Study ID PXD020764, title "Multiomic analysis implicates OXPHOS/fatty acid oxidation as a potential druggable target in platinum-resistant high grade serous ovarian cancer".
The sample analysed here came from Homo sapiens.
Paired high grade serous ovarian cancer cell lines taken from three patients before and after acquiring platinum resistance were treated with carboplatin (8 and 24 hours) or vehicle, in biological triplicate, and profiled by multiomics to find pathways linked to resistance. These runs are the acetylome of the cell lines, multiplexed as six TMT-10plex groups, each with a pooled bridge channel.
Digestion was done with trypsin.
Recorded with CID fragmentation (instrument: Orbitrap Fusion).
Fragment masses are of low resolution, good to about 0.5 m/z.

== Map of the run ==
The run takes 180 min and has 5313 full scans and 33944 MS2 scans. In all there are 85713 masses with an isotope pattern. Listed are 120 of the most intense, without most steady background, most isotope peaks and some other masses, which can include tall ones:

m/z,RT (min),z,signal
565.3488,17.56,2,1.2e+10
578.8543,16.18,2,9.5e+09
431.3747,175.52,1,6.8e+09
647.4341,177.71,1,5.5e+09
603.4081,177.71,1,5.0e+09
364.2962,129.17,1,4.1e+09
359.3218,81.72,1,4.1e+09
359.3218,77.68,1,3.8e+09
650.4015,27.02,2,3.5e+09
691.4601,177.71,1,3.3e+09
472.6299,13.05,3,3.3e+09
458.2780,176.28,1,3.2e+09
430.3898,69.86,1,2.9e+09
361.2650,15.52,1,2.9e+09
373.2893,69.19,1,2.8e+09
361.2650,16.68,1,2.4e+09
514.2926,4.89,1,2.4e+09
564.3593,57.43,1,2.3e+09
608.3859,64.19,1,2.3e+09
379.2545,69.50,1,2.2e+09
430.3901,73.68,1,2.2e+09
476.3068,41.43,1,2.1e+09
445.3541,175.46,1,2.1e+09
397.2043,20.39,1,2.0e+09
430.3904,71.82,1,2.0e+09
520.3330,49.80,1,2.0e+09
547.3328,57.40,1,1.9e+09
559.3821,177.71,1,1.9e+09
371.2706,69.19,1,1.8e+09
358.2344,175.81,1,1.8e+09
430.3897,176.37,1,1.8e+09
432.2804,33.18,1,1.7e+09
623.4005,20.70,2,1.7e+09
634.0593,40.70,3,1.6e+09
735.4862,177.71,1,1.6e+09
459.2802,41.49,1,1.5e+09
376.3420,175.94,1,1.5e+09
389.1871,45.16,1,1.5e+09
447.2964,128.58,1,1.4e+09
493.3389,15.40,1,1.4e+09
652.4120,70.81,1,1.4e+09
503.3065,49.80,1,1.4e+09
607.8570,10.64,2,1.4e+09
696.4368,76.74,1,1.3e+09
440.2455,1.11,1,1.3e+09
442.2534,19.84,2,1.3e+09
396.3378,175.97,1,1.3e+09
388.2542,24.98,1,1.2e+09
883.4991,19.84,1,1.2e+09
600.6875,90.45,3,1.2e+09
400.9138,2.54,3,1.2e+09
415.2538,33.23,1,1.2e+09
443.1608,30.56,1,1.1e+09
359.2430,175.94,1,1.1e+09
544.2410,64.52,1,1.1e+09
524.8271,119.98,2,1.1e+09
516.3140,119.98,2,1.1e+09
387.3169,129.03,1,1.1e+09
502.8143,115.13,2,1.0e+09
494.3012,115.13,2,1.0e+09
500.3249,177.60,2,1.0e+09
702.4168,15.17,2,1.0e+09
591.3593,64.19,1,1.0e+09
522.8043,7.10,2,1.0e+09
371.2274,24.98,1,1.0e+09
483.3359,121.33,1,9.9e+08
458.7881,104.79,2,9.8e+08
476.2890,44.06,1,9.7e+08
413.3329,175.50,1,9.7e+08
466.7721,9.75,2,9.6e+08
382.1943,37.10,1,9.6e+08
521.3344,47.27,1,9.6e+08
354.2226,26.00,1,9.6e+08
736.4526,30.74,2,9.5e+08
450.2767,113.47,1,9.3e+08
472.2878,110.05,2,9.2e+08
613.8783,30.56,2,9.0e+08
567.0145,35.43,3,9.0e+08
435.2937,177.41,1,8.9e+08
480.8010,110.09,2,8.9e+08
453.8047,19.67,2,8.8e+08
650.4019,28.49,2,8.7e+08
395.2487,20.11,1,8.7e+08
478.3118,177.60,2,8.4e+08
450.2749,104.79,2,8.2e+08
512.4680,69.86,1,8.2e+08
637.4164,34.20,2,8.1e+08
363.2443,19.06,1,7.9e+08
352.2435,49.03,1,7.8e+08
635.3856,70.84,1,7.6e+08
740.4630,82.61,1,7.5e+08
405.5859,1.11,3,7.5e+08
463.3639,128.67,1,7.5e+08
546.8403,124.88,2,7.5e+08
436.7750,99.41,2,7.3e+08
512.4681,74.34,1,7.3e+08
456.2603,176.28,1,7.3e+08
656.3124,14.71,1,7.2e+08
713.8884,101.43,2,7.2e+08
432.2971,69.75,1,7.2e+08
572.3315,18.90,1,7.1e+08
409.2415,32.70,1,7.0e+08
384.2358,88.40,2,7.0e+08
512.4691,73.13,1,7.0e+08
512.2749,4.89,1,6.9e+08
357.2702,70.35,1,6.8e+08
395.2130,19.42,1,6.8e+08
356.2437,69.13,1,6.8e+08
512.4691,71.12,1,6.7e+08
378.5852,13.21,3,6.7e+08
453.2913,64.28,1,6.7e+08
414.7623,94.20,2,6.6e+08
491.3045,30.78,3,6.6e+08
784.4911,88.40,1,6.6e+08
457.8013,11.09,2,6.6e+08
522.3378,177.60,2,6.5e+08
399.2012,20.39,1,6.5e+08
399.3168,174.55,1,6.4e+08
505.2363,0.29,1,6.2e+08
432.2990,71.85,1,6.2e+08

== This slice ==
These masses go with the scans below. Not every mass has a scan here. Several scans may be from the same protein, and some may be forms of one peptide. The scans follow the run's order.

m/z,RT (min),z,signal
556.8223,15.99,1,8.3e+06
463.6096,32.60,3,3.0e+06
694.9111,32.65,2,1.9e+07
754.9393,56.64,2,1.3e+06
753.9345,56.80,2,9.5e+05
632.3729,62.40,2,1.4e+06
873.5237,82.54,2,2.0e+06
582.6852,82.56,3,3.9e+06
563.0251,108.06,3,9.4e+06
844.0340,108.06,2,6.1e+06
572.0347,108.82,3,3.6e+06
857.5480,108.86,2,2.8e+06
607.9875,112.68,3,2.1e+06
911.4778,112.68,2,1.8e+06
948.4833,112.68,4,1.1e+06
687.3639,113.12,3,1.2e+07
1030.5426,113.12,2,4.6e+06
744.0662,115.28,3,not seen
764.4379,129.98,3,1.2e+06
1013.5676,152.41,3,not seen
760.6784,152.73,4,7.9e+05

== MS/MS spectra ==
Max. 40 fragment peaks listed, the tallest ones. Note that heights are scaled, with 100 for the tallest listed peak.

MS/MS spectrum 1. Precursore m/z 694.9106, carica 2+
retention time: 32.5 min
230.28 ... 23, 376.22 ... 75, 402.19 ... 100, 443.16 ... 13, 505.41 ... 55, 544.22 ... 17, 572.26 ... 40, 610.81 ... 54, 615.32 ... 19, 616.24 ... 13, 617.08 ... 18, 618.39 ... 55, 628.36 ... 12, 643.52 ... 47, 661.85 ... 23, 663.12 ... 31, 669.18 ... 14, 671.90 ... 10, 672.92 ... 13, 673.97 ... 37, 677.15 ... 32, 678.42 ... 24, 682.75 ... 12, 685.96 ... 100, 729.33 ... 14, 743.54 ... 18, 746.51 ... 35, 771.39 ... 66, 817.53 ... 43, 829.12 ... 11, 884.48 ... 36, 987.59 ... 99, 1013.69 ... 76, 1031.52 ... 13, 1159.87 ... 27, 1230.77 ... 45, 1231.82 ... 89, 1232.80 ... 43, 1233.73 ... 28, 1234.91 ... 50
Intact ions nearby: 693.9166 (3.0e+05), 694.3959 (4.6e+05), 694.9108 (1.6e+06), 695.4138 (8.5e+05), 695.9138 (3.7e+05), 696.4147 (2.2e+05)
Potential peptides:
#1 [TMT6plex]-GDK[Acetyl]AQIEK[TMT6plex] | 99%
From: 60 kDa heat shock protein, mitochondrial (HSPD1, P10809)
Peaks accounted for: 376.22 y1 | 505.41 y2 | 618.39 y3 | 746.51 y4 | 817.53 y5 | 987.59 y6 | 402.19 b2 | 572.26 b3 | 771.39 b5 | 884.48 b6 | 1013.69 b7 | 729.33 y4-NH3 | 544.22 a3 | 615.32 a4 | 685.96 parent-H2O²⁺

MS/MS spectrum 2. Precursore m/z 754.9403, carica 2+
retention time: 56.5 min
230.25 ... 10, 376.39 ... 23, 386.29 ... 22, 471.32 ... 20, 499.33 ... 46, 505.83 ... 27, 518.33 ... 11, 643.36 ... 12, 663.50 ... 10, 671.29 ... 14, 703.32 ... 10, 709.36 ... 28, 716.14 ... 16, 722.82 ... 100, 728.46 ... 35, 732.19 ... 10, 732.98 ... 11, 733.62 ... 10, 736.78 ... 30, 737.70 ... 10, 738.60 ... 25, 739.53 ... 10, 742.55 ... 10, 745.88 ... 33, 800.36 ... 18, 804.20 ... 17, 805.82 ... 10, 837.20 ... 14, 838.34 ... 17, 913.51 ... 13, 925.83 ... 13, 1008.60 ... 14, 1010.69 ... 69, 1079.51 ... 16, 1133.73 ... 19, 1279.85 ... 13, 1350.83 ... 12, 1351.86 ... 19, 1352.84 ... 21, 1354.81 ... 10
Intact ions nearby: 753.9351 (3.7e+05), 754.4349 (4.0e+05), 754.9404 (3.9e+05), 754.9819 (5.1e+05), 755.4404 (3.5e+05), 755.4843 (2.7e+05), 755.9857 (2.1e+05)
Potential peptides:
#1 [TMT6plex]-SIAK[Acetyl]EGFEK[TMT6plex] | 99%
From: 60 kDa heat shock protein, mitochondrial (HSPD1, P10809)
Peaks accounted for: 376.39 y1 | 709.36 y4 | 838.34 y5 | 1008.60 y6 | 1079.51 y7 | 671.29 b4 | 800.36 b5 | 1133.73 b8 | 643.36 a4 | 745.88 parent-H2O²⁺

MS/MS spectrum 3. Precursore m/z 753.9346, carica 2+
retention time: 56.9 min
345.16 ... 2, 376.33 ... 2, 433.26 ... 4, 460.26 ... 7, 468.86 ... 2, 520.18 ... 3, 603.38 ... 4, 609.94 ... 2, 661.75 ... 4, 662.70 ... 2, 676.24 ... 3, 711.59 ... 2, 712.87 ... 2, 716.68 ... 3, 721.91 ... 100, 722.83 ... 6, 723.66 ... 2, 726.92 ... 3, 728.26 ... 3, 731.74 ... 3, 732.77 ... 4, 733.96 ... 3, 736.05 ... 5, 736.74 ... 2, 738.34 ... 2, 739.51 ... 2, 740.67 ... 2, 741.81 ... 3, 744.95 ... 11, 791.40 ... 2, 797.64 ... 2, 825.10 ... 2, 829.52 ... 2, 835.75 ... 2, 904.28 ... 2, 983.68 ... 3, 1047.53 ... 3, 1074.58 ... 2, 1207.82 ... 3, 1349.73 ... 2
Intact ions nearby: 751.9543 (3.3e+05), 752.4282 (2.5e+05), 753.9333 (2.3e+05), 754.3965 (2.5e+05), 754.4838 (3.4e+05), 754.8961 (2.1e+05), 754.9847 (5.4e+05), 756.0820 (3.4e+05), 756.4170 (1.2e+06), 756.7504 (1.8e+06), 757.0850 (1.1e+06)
Potential peptides:
#1 [TMT6plex]-DDAM[Oxidation]LLK[Acetyl]GK[TMT6plex] | 99%
From: 60 kDa heat shock protein, mitochondrial (HSPD1, P10809)
Peaks accounted for: 376.33 y1 | 433.26 y2 | 603.38 y3 | 1047.53 y7 | 345.16 b1 | 460.26 b2 | 791.40 b5 | 904.28 b6 | 1074.58 b7 | 744.95 parent-H2O²⁺

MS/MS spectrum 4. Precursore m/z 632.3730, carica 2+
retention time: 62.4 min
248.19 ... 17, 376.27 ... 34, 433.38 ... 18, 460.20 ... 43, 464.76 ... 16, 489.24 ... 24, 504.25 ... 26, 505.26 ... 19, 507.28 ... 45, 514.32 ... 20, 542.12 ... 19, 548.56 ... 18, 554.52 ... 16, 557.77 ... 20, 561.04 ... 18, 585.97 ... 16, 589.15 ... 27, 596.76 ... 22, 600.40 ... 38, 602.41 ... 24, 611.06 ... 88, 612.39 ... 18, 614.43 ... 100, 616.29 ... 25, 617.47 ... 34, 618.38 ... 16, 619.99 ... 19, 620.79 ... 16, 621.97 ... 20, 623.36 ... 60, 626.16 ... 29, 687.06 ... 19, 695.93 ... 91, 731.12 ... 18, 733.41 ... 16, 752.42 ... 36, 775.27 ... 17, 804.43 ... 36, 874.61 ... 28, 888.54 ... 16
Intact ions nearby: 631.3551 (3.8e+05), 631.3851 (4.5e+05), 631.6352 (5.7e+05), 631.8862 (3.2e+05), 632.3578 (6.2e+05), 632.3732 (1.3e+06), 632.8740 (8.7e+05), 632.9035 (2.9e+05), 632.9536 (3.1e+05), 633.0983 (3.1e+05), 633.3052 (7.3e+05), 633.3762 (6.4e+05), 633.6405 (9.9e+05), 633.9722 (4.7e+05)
Against scan 3, this peptide measures about 243.12 Da lighter. Recurring here: that scan's b2 and y1. Moved by the same mass: that scan's y7 to 804.43 (y5 here).
Potential peptides:
#1 [TMT6plex]-DDAMLLK[TMT6plex] | 98%
From: 60 kDa heat shock protein, mitochondrial (HSPD1, P10809)
Peaks accounted for: 376.27 y1 | 489.24 y2 | 602.41 y3 | 733.41 y4 | 804.43 y5 | 460.20 b2 | 775.27 b5 | 888.54 b6 | 623.36 parent-H2O²⁺

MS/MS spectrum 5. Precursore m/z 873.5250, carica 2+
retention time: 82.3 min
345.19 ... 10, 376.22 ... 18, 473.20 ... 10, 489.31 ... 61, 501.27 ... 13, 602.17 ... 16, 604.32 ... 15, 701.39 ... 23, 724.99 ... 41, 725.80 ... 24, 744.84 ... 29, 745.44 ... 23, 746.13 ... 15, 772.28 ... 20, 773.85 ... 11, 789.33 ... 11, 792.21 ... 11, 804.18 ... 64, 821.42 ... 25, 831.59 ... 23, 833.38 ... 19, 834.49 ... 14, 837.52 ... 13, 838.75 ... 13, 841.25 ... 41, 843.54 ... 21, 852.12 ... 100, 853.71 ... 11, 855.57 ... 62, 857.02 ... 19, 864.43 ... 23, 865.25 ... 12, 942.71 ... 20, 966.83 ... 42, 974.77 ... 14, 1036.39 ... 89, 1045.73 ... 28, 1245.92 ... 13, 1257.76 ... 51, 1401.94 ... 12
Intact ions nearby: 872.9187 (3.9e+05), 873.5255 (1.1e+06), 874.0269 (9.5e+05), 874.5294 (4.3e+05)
Potential peptides:
#1 [TMT6plex]-DGVTVAK[Acetyl]SIDLK[TMT6plex] | 99%
From: 60 kDa heat shock protein, mitochondrial (HSPD1, P10809)
Peaks accounted for: 376.22 y1 | 489.31 y2 | 604.32 y3 | 804.18 y5 | 974.77 y6 | 1045.73 y7 | 1245.92 y9 | 1401.94 y11 | 345.19 b1 | 501.27 b3 | 602.17 b4 | 701.39 b5 | 772.28 b6 | 942.71 b7 | 1257.76 b10 | 473.20 a3 | 864.43 parent-H2O²⁺

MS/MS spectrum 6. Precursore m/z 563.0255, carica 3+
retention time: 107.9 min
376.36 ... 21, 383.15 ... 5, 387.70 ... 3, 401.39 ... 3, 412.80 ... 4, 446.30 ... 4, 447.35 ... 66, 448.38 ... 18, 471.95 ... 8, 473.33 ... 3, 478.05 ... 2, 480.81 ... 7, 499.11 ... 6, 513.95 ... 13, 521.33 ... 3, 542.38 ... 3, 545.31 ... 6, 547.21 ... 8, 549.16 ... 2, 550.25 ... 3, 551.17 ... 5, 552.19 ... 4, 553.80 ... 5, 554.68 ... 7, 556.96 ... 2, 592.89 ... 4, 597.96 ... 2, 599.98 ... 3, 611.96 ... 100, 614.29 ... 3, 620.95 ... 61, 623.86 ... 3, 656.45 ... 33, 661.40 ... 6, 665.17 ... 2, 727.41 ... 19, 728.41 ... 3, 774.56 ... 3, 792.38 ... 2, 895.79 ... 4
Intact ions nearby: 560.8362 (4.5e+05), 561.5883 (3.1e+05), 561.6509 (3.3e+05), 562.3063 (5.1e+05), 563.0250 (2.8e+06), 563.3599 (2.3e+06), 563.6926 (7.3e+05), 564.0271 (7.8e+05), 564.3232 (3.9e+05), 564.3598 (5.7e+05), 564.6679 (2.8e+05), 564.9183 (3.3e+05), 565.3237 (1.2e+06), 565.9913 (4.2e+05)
Potential peptides:
#1 [TMT6plex]-TLK[Acetyl]IPAMTIAK[TMT6plex] | 99%
From: 60 kDa heat shock protein, mitochondrial (HSPD1, P10809)
Peaks accounted for: 376.36 y1 | 447.35 y2 | 661.40 y4 | 792.38 y5 | 480.81 y7²⁺ | 727.41 b4 | 412.80 b5²⁺ | 513.95 b7²⁺ | 620.95 b9²⁺ | 656.45 b10²⁺ | 471.95 y7-H2O²⁺ | 611.96 b9-H2O²⁺ | 728.41 b4 13C

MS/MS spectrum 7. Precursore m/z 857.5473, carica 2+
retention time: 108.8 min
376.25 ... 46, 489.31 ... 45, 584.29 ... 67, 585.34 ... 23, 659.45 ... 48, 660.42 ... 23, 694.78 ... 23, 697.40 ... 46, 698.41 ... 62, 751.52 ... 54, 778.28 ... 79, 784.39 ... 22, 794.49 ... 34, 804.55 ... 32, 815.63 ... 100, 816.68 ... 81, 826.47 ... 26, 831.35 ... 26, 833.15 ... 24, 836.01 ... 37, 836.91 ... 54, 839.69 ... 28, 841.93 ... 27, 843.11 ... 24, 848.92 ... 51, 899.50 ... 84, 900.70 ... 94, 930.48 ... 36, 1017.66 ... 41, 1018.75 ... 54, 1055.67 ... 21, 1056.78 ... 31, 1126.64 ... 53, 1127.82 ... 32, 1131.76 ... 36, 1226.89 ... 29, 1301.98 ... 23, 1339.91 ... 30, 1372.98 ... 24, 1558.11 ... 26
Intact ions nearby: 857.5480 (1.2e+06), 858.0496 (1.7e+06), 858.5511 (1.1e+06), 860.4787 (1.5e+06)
Potential peptides:
#1 [TMT6plex]-LAK[Acetyl]LSDGVAVLK[TMT6plex] | 99%
From: 60 kDa heat shock protein, mitochondrial (HSPD1, P10809)
Peaks accounted for: 376.25 y1 | 489.31 y2 | 659.45 y4 | 815.63 y6 | 930.48 y7 | 1017.66 y8 | 584.29 b3 | 697.40 b4 | 784.39 b5 | 899.50 b6 | 1055.67 b8 | 1126.64 b9 | 585.34 b3 13C | 660.42 y4 13C | 1127.82 b9 13C

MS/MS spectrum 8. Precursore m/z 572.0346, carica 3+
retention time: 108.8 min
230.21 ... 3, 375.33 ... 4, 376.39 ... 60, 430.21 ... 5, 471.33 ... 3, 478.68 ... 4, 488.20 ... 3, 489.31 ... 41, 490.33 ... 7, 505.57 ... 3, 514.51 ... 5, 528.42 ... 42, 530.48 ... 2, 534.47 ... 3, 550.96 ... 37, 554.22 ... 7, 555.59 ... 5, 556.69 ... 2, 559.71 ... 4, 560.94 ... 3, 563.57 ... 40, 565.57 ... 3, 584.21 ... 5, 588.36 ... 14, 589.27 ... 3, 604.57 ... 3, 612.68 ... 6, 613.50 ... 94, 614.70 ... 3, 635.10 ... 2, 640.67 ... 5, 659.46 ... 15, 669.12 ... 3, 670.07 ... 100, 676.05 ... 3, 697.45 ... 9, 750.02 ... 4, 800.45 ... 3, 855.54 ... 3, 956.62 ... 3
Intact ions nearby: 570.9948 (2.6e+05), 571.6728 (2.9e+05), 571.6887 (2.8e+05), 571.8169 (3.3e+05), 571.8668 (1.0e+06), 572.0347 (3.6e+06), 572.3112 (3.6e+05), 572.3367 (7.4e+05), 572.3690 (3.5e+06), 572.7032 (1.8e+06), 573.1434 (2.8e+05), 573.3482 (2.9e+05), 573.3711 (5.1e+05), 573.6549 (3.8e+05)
The same neutral mass as scan 7, in a different charge state and at about the same time. Recurring here: scan 7's b4, y1, y2 and y4.
Potential peptides:
#1 [TMT6plex]-LAK[Acetyl]LSDGVAVLK[TMT6plex] | 99%
From: 60 kDa heat shock protein, mitochondrial (HSPD1, P10809)
Peaks accounted for: 376.39 y1 | 489.31 y2 | 588.36 y3 | 659.46 y4 | 697.45 b4 | 956.62 b7 | 478.68 b7²⁺ | 528.42 b8²⁺ | 563.57 b9²⁺ | 613.50 b10²⁺ | 670.07 b11²⁺ | 471.33 y2-H2O | 490.33 y2 13C | 589.27 y3 13C

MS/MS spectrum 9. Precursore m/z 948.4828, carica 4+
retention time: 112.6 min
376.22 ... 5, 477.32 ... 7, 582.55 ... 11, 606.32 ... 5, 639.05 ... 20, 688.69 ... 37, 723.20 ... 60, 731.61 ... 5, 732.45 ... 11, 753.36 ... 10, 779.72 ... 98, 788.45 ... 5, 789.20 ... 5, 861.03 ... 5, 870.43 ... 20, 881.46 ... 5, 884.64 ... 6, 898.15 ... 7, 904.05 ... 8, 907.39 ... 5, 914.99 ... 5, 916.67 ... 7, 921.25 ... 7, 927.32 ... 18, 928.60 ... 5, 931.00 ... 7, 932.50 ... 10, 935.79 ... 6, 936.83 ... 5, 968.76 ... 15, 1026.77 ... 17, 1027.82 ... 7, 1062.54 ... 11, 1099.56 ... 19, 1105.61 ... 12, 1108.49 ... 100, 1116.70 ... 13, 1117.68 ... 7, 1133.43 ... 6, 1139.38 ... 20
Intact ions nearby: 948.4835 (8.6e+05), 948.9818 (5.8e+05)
Potential peptides:
#1 [TMT6plex]-GHDHVLQFLVSIPSYEPQETDSLSQM[Oxidation]ETK[TMT6plex] picked at isotope +1 | 85%
#2 [TMT6plex]-GHDHVLQFLVSIPSYEPQ[Deamidated]ETDSLSQM[Oxidation]ETK[TMT6plex] | 5%
From: Periplakin (PPL, O60437)
Peaks accounted for (top candidate): 376.22 y1 | 477.32 y2 | 606.32 y3 | 753.36 y4 | 881.46 y5 | 968.76 y6 | 1108.49 y17²⁺ | 582.55 b8²⁺ | 639.05 b9²⁺ | 688.69 b10²⁺ | 788.45 b12²⁺ | 1026.77 b16²⁺ | 1139.38 b18²⁺ | 904.05 b22³⁺ | 1062.54 b26³⁺ | 1105.61 b27³⁺

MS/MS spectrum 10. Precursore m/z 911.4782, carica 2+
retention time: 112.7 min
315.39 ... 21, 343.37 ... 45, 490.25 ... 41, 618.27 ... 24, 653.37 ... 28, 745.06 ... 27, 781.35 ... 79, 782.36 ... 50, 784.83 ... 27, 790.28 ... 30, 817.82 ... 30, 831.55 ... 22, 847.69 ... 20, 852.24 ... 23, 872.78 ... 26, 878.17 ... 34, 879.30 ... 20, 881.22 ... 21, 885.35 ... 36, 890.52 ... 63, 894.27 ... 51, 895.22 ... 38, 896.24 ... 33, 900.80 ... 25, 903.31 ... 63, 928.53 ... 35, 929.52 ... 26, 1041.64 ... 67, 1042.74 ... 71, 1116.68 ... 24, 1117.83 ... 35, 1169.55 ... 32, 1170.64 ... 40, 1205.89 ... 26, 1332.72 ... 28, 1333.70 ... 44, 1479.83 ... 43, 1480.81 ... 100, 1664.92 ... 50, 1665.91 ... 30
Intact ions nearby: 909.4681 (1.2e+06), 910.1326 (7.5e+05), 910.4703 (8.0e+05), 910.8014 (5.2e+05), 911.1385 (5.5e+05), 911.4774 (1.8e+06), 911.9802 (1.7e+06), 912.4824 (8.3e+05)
Potential peptides:
#1 [TMT6plex]-IFYQFLYNNNTR | 99%
From: Polycomb protein SUZ12 (SUZ12, Q15022)
Peaks accounted for: 618.27 y5 | 781.35 y6 | 894.27 y7 | 1169.55 y9 | 1332.72 y10 | 1479.83 y11 | 343.37 b1 | 490.25 b2 | 653.37 b3 | 928.53 b5 | 315.39 a1 | 1041.64 y8 or b6 | 903.31 parent-NH3²⁺ | 782.36 y6 13C | 929.52 b5 13C

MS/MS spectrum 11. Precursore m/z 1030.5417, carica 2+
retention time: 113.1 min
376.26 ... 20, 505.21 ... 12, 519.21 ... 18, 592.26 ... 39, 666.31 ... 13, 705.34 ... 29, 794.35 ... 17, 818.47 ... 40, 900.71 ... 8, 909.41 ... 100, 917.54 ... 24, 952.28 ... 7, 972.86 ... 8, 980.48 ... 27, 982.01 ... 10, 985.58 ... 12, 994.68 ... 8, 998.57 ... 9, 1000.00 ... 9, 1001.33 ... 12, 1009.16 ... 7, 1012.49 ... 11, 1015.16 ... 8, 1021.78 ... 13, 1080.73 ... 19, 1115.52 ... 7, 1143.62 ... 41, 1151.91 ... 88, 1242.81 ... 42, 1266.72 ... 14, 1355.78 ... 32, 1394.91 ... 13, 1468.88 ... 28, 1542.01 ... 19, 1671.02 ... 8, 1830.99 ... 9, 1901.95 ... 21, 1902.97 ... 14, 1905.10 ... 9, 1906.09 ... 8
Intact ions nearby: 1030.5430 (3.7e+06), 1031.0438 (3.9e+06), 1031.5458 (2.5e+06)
Potential peptides:
#1 [TMT6plex]-C[Carbamidomethyl]EFQDAYVLLSEK[TMT6plex] | 99%
From: 60 kDa heat shock protein, mitochondrial (HSPD1, P10809)
Peaks accounted for: 376.26 y1 | 505.21 y2 | 592.26 y3 | 705.34 y4 | 818.47 y5 | 917.54 y6 | 1080.73 y7 | 1151.91 y8 | 1266.72 y9 | 1394.91 y10 | 1542.01 y11 | 1671.02 y12 | 519.21 b2 | 666.31 b3 | 794.35 b4 | 909.41 b5 | 980.48 b6 | 1143.62 b7 | 1242.81 b8 | 1355.78 b9 | 1468.88 b10 | 900.71 y6-NH3 | 952.28 a6 | 1115.52 a7 | 1021.78 parent-H2O²⁺

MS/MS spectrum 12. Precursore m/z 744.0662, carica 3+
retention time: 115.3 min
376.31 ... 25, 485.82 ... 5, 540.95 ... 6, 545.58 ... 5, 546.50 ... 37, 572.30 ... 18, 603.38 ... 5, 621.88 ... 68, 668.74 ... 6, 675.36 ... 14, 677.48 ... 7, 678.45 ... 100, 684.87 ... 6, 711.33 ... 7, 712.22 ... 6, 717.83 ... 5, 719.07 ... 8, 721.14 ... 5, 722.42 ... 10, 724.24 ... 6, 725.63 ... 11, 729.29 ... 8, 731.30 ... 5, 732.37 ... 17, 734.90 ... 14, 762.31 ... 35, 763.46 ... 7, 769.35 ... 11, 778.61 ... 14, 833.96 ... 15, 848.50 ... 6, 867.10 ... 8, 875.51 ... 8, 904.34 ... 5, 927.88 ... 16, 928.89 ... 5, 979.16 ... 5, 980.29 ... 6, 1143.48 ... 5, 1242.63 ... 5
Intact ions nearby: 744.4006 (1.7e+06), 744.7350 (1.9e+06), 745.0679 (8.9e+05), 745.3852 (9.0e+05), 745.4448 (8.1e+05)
Compared with scan 11, the neutral mass is about 170.11 Da heavier. The peaks in common include scan 11's b6, b7, b8 and y1. Shifted by that mass: scan 11's y2 to 675.36 (y3 here), y3 to 762.31 (y4 here), y4 to 875.51 (y5 here).
Potential peptides:
#1 [TMT6plex]-C[Carbamidomethyl]EFQDAYVLLSEK[Acetyl]K[TMT6plex] | 99%
From: 60 kDa heat shock protein, mitochondrial (HSPD1, P10809)
Peaks accounted for: 376.31 y1 | 546.50 y2 | 675.36 y3 | 762.31 y4 | 875.51 y5 | 719.07 y10²⁺ | 980.29 b6 | 1143.48 b7 | 572.30 b7²⁺ | 1242.63 b8 | 621.88 b8²⁺ | 678.45 b9²⁺ | 734.90 b10²⁺ | 778.61 b11²⁺ | 927.88 b13²⁺ | 769.35 b11-H2O²⁺ | 833.96 b12-H2O²⁺ | 763.46 y4 13C

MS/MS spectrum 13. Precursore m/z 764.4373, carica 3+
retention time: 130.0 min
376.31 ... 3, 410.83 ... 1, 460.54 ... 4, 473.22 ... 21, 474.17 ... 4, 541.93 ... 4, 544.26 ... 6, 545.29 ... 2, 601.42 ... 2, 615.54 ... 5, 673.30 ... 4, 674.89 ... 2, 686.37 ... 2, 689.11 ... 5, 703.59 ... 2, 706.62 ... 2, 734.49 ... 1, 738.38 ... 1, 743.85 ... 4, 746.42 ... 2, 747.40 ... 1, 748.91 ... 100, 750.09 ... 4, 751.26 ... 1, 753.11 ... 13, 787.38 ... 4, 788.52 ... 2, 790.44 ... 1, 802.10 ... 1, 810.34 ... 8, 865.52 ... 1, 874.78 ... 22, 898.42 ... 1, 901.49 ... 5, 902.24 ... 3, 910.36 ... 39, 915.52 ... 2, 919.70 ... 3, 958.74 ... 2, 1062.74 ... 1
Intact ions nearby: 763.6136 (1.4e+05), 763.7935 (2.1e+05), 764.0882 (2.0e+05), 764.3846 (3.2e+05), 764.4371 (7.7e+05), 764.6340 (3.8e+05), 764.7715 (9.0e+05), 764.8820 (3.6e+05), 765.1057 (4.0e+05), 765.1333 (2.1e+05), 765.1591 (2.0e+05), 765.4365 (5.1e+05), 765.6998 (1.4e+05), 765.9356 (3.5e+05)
Potential peptides:
#1 [TMT6plex]-LQHVLVYFFQNEAPK[TMT6plex] | 99%
From: Ubiquitin carboxyl-terminal hydrolase 28 (USP28, Q96RU2)
Peaks accounted for: 376.31 y1 | 473.22 y2 | 544.26 y3 | 673.30 y4 | 787.38 y5 | 541.93 b7²⁺ | 615.54 b8²⁺ | 689.11 b9²⁺ | 753.11 b10²⁺ | 810.34 b11²⁺ | 874.78 b12²⁺ | 910.36 b13²⁺ | 743.85 b10-H2O²⁺ | 474.17 y2 13C | 545.29 y3 13C | 788.52 y5 13C

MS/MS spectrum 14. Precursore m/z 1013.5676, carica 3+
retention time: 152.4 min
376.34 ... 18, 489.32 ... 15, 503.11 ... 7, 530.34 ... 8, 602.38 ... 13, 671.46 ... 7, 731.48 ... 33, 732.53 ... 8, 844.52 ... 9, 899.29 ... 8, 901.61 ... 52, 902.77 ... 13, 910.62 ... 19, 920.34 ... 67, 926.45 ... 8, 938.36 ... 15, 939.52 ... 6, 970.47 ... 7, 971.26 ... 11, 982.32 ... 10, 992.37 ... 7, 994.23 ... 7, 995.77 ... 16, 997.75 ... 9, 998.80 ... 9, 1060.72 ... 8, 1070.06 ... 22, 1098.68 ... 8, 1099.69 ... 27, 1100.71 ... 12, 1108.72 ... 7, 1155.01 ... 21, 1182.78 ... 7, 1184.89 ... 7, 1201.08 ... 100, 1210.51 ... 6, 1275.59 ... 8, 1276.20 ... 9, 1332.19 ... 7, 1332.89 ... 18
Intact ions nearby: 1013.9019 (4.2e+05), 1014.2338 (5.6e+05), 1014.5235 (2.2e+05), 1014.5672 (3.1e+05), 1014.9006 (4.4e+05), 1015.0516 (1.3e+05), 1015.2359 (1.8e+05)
Potential peptides:
#1 [TMT6plex]-C[Carbamidomethyl]IPALDSLTPANEDQK[Acetyl]IGIEIIK[TMT6plex] | 99%
From: 60 kDa heat shock protein, mitochondrial (HSPD1, P10809)
Peaks accounted for: 376.34 y1 | 489.32 y2 | 602.38 y3 | 731.48 y4 | 844.52 y5 | 901.61 y6 | 920.34 y14²⁺ | 970.47 y15²⁺ | 503.11 b2 | 671.46 b4 | 899.29 b6 | 1099.69 b8 | 1155.01 b19²⁺ | 1275.59 b21²⁺ | 1332.19 b22²⁺ | 997.75 y7-NH3 | 1182.78 b9-H2O | 1060.72 b17-H2O²⁺ | 732.53 y4 13C | 902.77 y6 13C | 1100.71 b8 13C

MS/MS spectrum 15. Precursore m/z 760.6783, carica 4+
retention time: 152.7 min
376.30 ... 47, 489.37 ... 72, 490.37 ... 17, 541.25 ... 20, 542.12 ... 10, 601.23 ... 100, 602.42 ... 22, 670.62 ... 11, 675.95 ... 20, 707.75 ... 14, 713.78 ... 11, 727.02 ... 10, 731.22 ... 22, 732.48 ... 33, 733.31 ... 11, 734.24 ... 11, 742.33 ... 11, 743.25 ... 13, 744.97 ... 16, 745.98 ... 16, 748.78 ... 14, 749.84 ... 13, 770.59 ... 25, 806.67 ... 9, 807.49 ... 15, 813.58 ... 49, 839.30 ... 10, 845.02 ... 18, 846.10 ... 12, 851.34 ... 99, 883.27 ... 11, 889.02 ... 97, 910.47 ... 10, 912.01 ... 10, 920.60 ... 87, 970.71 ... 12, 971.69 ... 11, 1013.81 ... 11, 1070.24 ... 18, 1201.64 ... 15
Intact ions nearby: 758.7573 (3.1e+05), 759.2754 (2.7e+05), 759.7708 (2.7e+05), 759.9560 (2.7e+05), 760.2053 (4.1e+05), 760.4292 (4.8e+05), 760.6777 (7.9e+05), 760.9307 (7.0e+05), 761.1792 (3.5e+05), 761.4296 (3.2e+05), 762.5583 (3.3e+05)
Potential peptides:
#1 [TMT6plex]-C[Carbamidomethyl]IPALDSLTPANEDQK[Acetyl]IGIEIIK[TMT6plex] picked at isotope +1 | 80%
#2 [TMT6plex]-C[Carbamidomethyl]IPALDSLTPAN[Deamidated]EDQK[Acetyl]IGIEIIK[TMT6plex] | 5%
Deamidation and a 13C precursor both add about 1 Da.
From: 60 kDa heat shock protein, mitochondrial (HSPD1, P10809)
Peaks accounted for (top candidate): 376.30 y1 | 489.37 y2 | 602.42 y3 | 970.71 y15²⁺ | 806.67 b13²⁺ | 675.95 b11-H2O²⁺ | 490.37 y2 13C

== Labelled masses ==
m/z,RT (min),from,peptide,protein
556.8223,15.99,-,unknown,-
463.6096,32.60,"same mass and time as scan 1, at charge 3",[TMT6plex]-GDK[Acetyl]AQIEK[TMT6plex],HSPD1
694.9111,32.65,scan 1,[TMT6plex]-GDK[Acetyl]AQIEK[TMT6plex],HSPD1
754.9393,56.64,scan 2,[TMT6plex]-SIAK[Acetyl]EGFEK[TMT6plex],HSPD1
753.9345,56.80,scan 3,[TMT6plex]-DDAM[Oxidation]LLK[Acetyl]GK[TMT6plex],HSPD1
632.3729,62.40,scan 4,[TMT6plex]-DDAMLLK[TMT6plex],HSPD1
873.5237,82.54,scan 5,[TMT6plex]-DGVTVAK[Acetyl]SIDLK[TMT6plex],HSPD1
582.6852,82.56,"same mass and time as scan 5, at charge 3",[TMT6plex]-DGVTVAK[Acetyl]SIDLK[TMT6plex],HSPD1
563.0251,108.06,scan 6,[TMT6plex]-TLK[Acetyl]IPAMTIAK[TMT6plex],HSPD1
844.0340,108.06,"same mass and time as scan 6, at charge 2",[TMT6plex]-TLK[Acetyl]IPAMTIAK[TMT6plex],HSPD1
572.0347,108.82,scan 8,[TMT6plex]-LAK[Acetyl]LSDGVAVLK[TMT6plex],HSPD1
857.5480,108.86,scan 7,[TMT6plex]-LAK[Acetyl]LSDGVAVLK[TMT6plex],HSPD1
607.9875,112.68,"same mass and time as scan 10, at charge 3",[TMT6plex]-IFYQFLYNNNTR,SUZ12
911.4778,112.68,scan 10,[TMT6plex]-IFYQFLYNNNTR,SUZ12
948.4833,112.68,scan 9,[TMT6plex]-GHDHVLQFLVSIPSYEPQETDSLSQM[Oxidation]ETK[TMT6plex] picked at isotope +1 (modification uncertain),PPL
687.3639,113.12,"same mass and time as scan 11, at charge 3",[TMT6plex]-C[Carbamidomethyl]EFQDAYVLLSEK[TMT6plex],HSPD1
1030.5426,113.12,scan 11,[TMT6plex]-C[Carbamidomethyl]EFQDAYVLLSEK[TMT6plex],HSPD1
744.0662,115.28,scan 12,[TMT6plex]-C[Carbamidomethyl]EFQDAYVLLSEK[Acetyl]K[TMT6plex],HSPD1
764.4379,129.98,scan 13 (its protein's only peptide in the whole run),[TMT6plex]-LQHVLVYFFQNEAPK[TMT6plex],USP28 (rests on one peptide)
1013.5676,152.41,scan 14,[TMT6plex]-C[Carbamidomethyl]IPALDSLTPANEDQK[Acetyl]IGIEIIK[TMT6plex],HSPD1
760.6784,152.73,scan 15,[TMT6plex]-C[Carbamidomethyl]IPALDSLTPANEDQK[Acetyl]IGIEIIK[TMT6plex] picked at isotope +1 (uncertain),HSPD1

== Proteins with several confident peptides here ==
- Scans 1, 2, 3, 4, 5, 6, 7, 8, 11, 12, 14 and 15: 10 peptides of 60 kDa heat shock protein, mitochondrial (HSPD1, P10809). These scans cover residues 76-87, 122-130, 237-250, 353-369, 394-405, 447-469 and 471-481 of its 573 residues.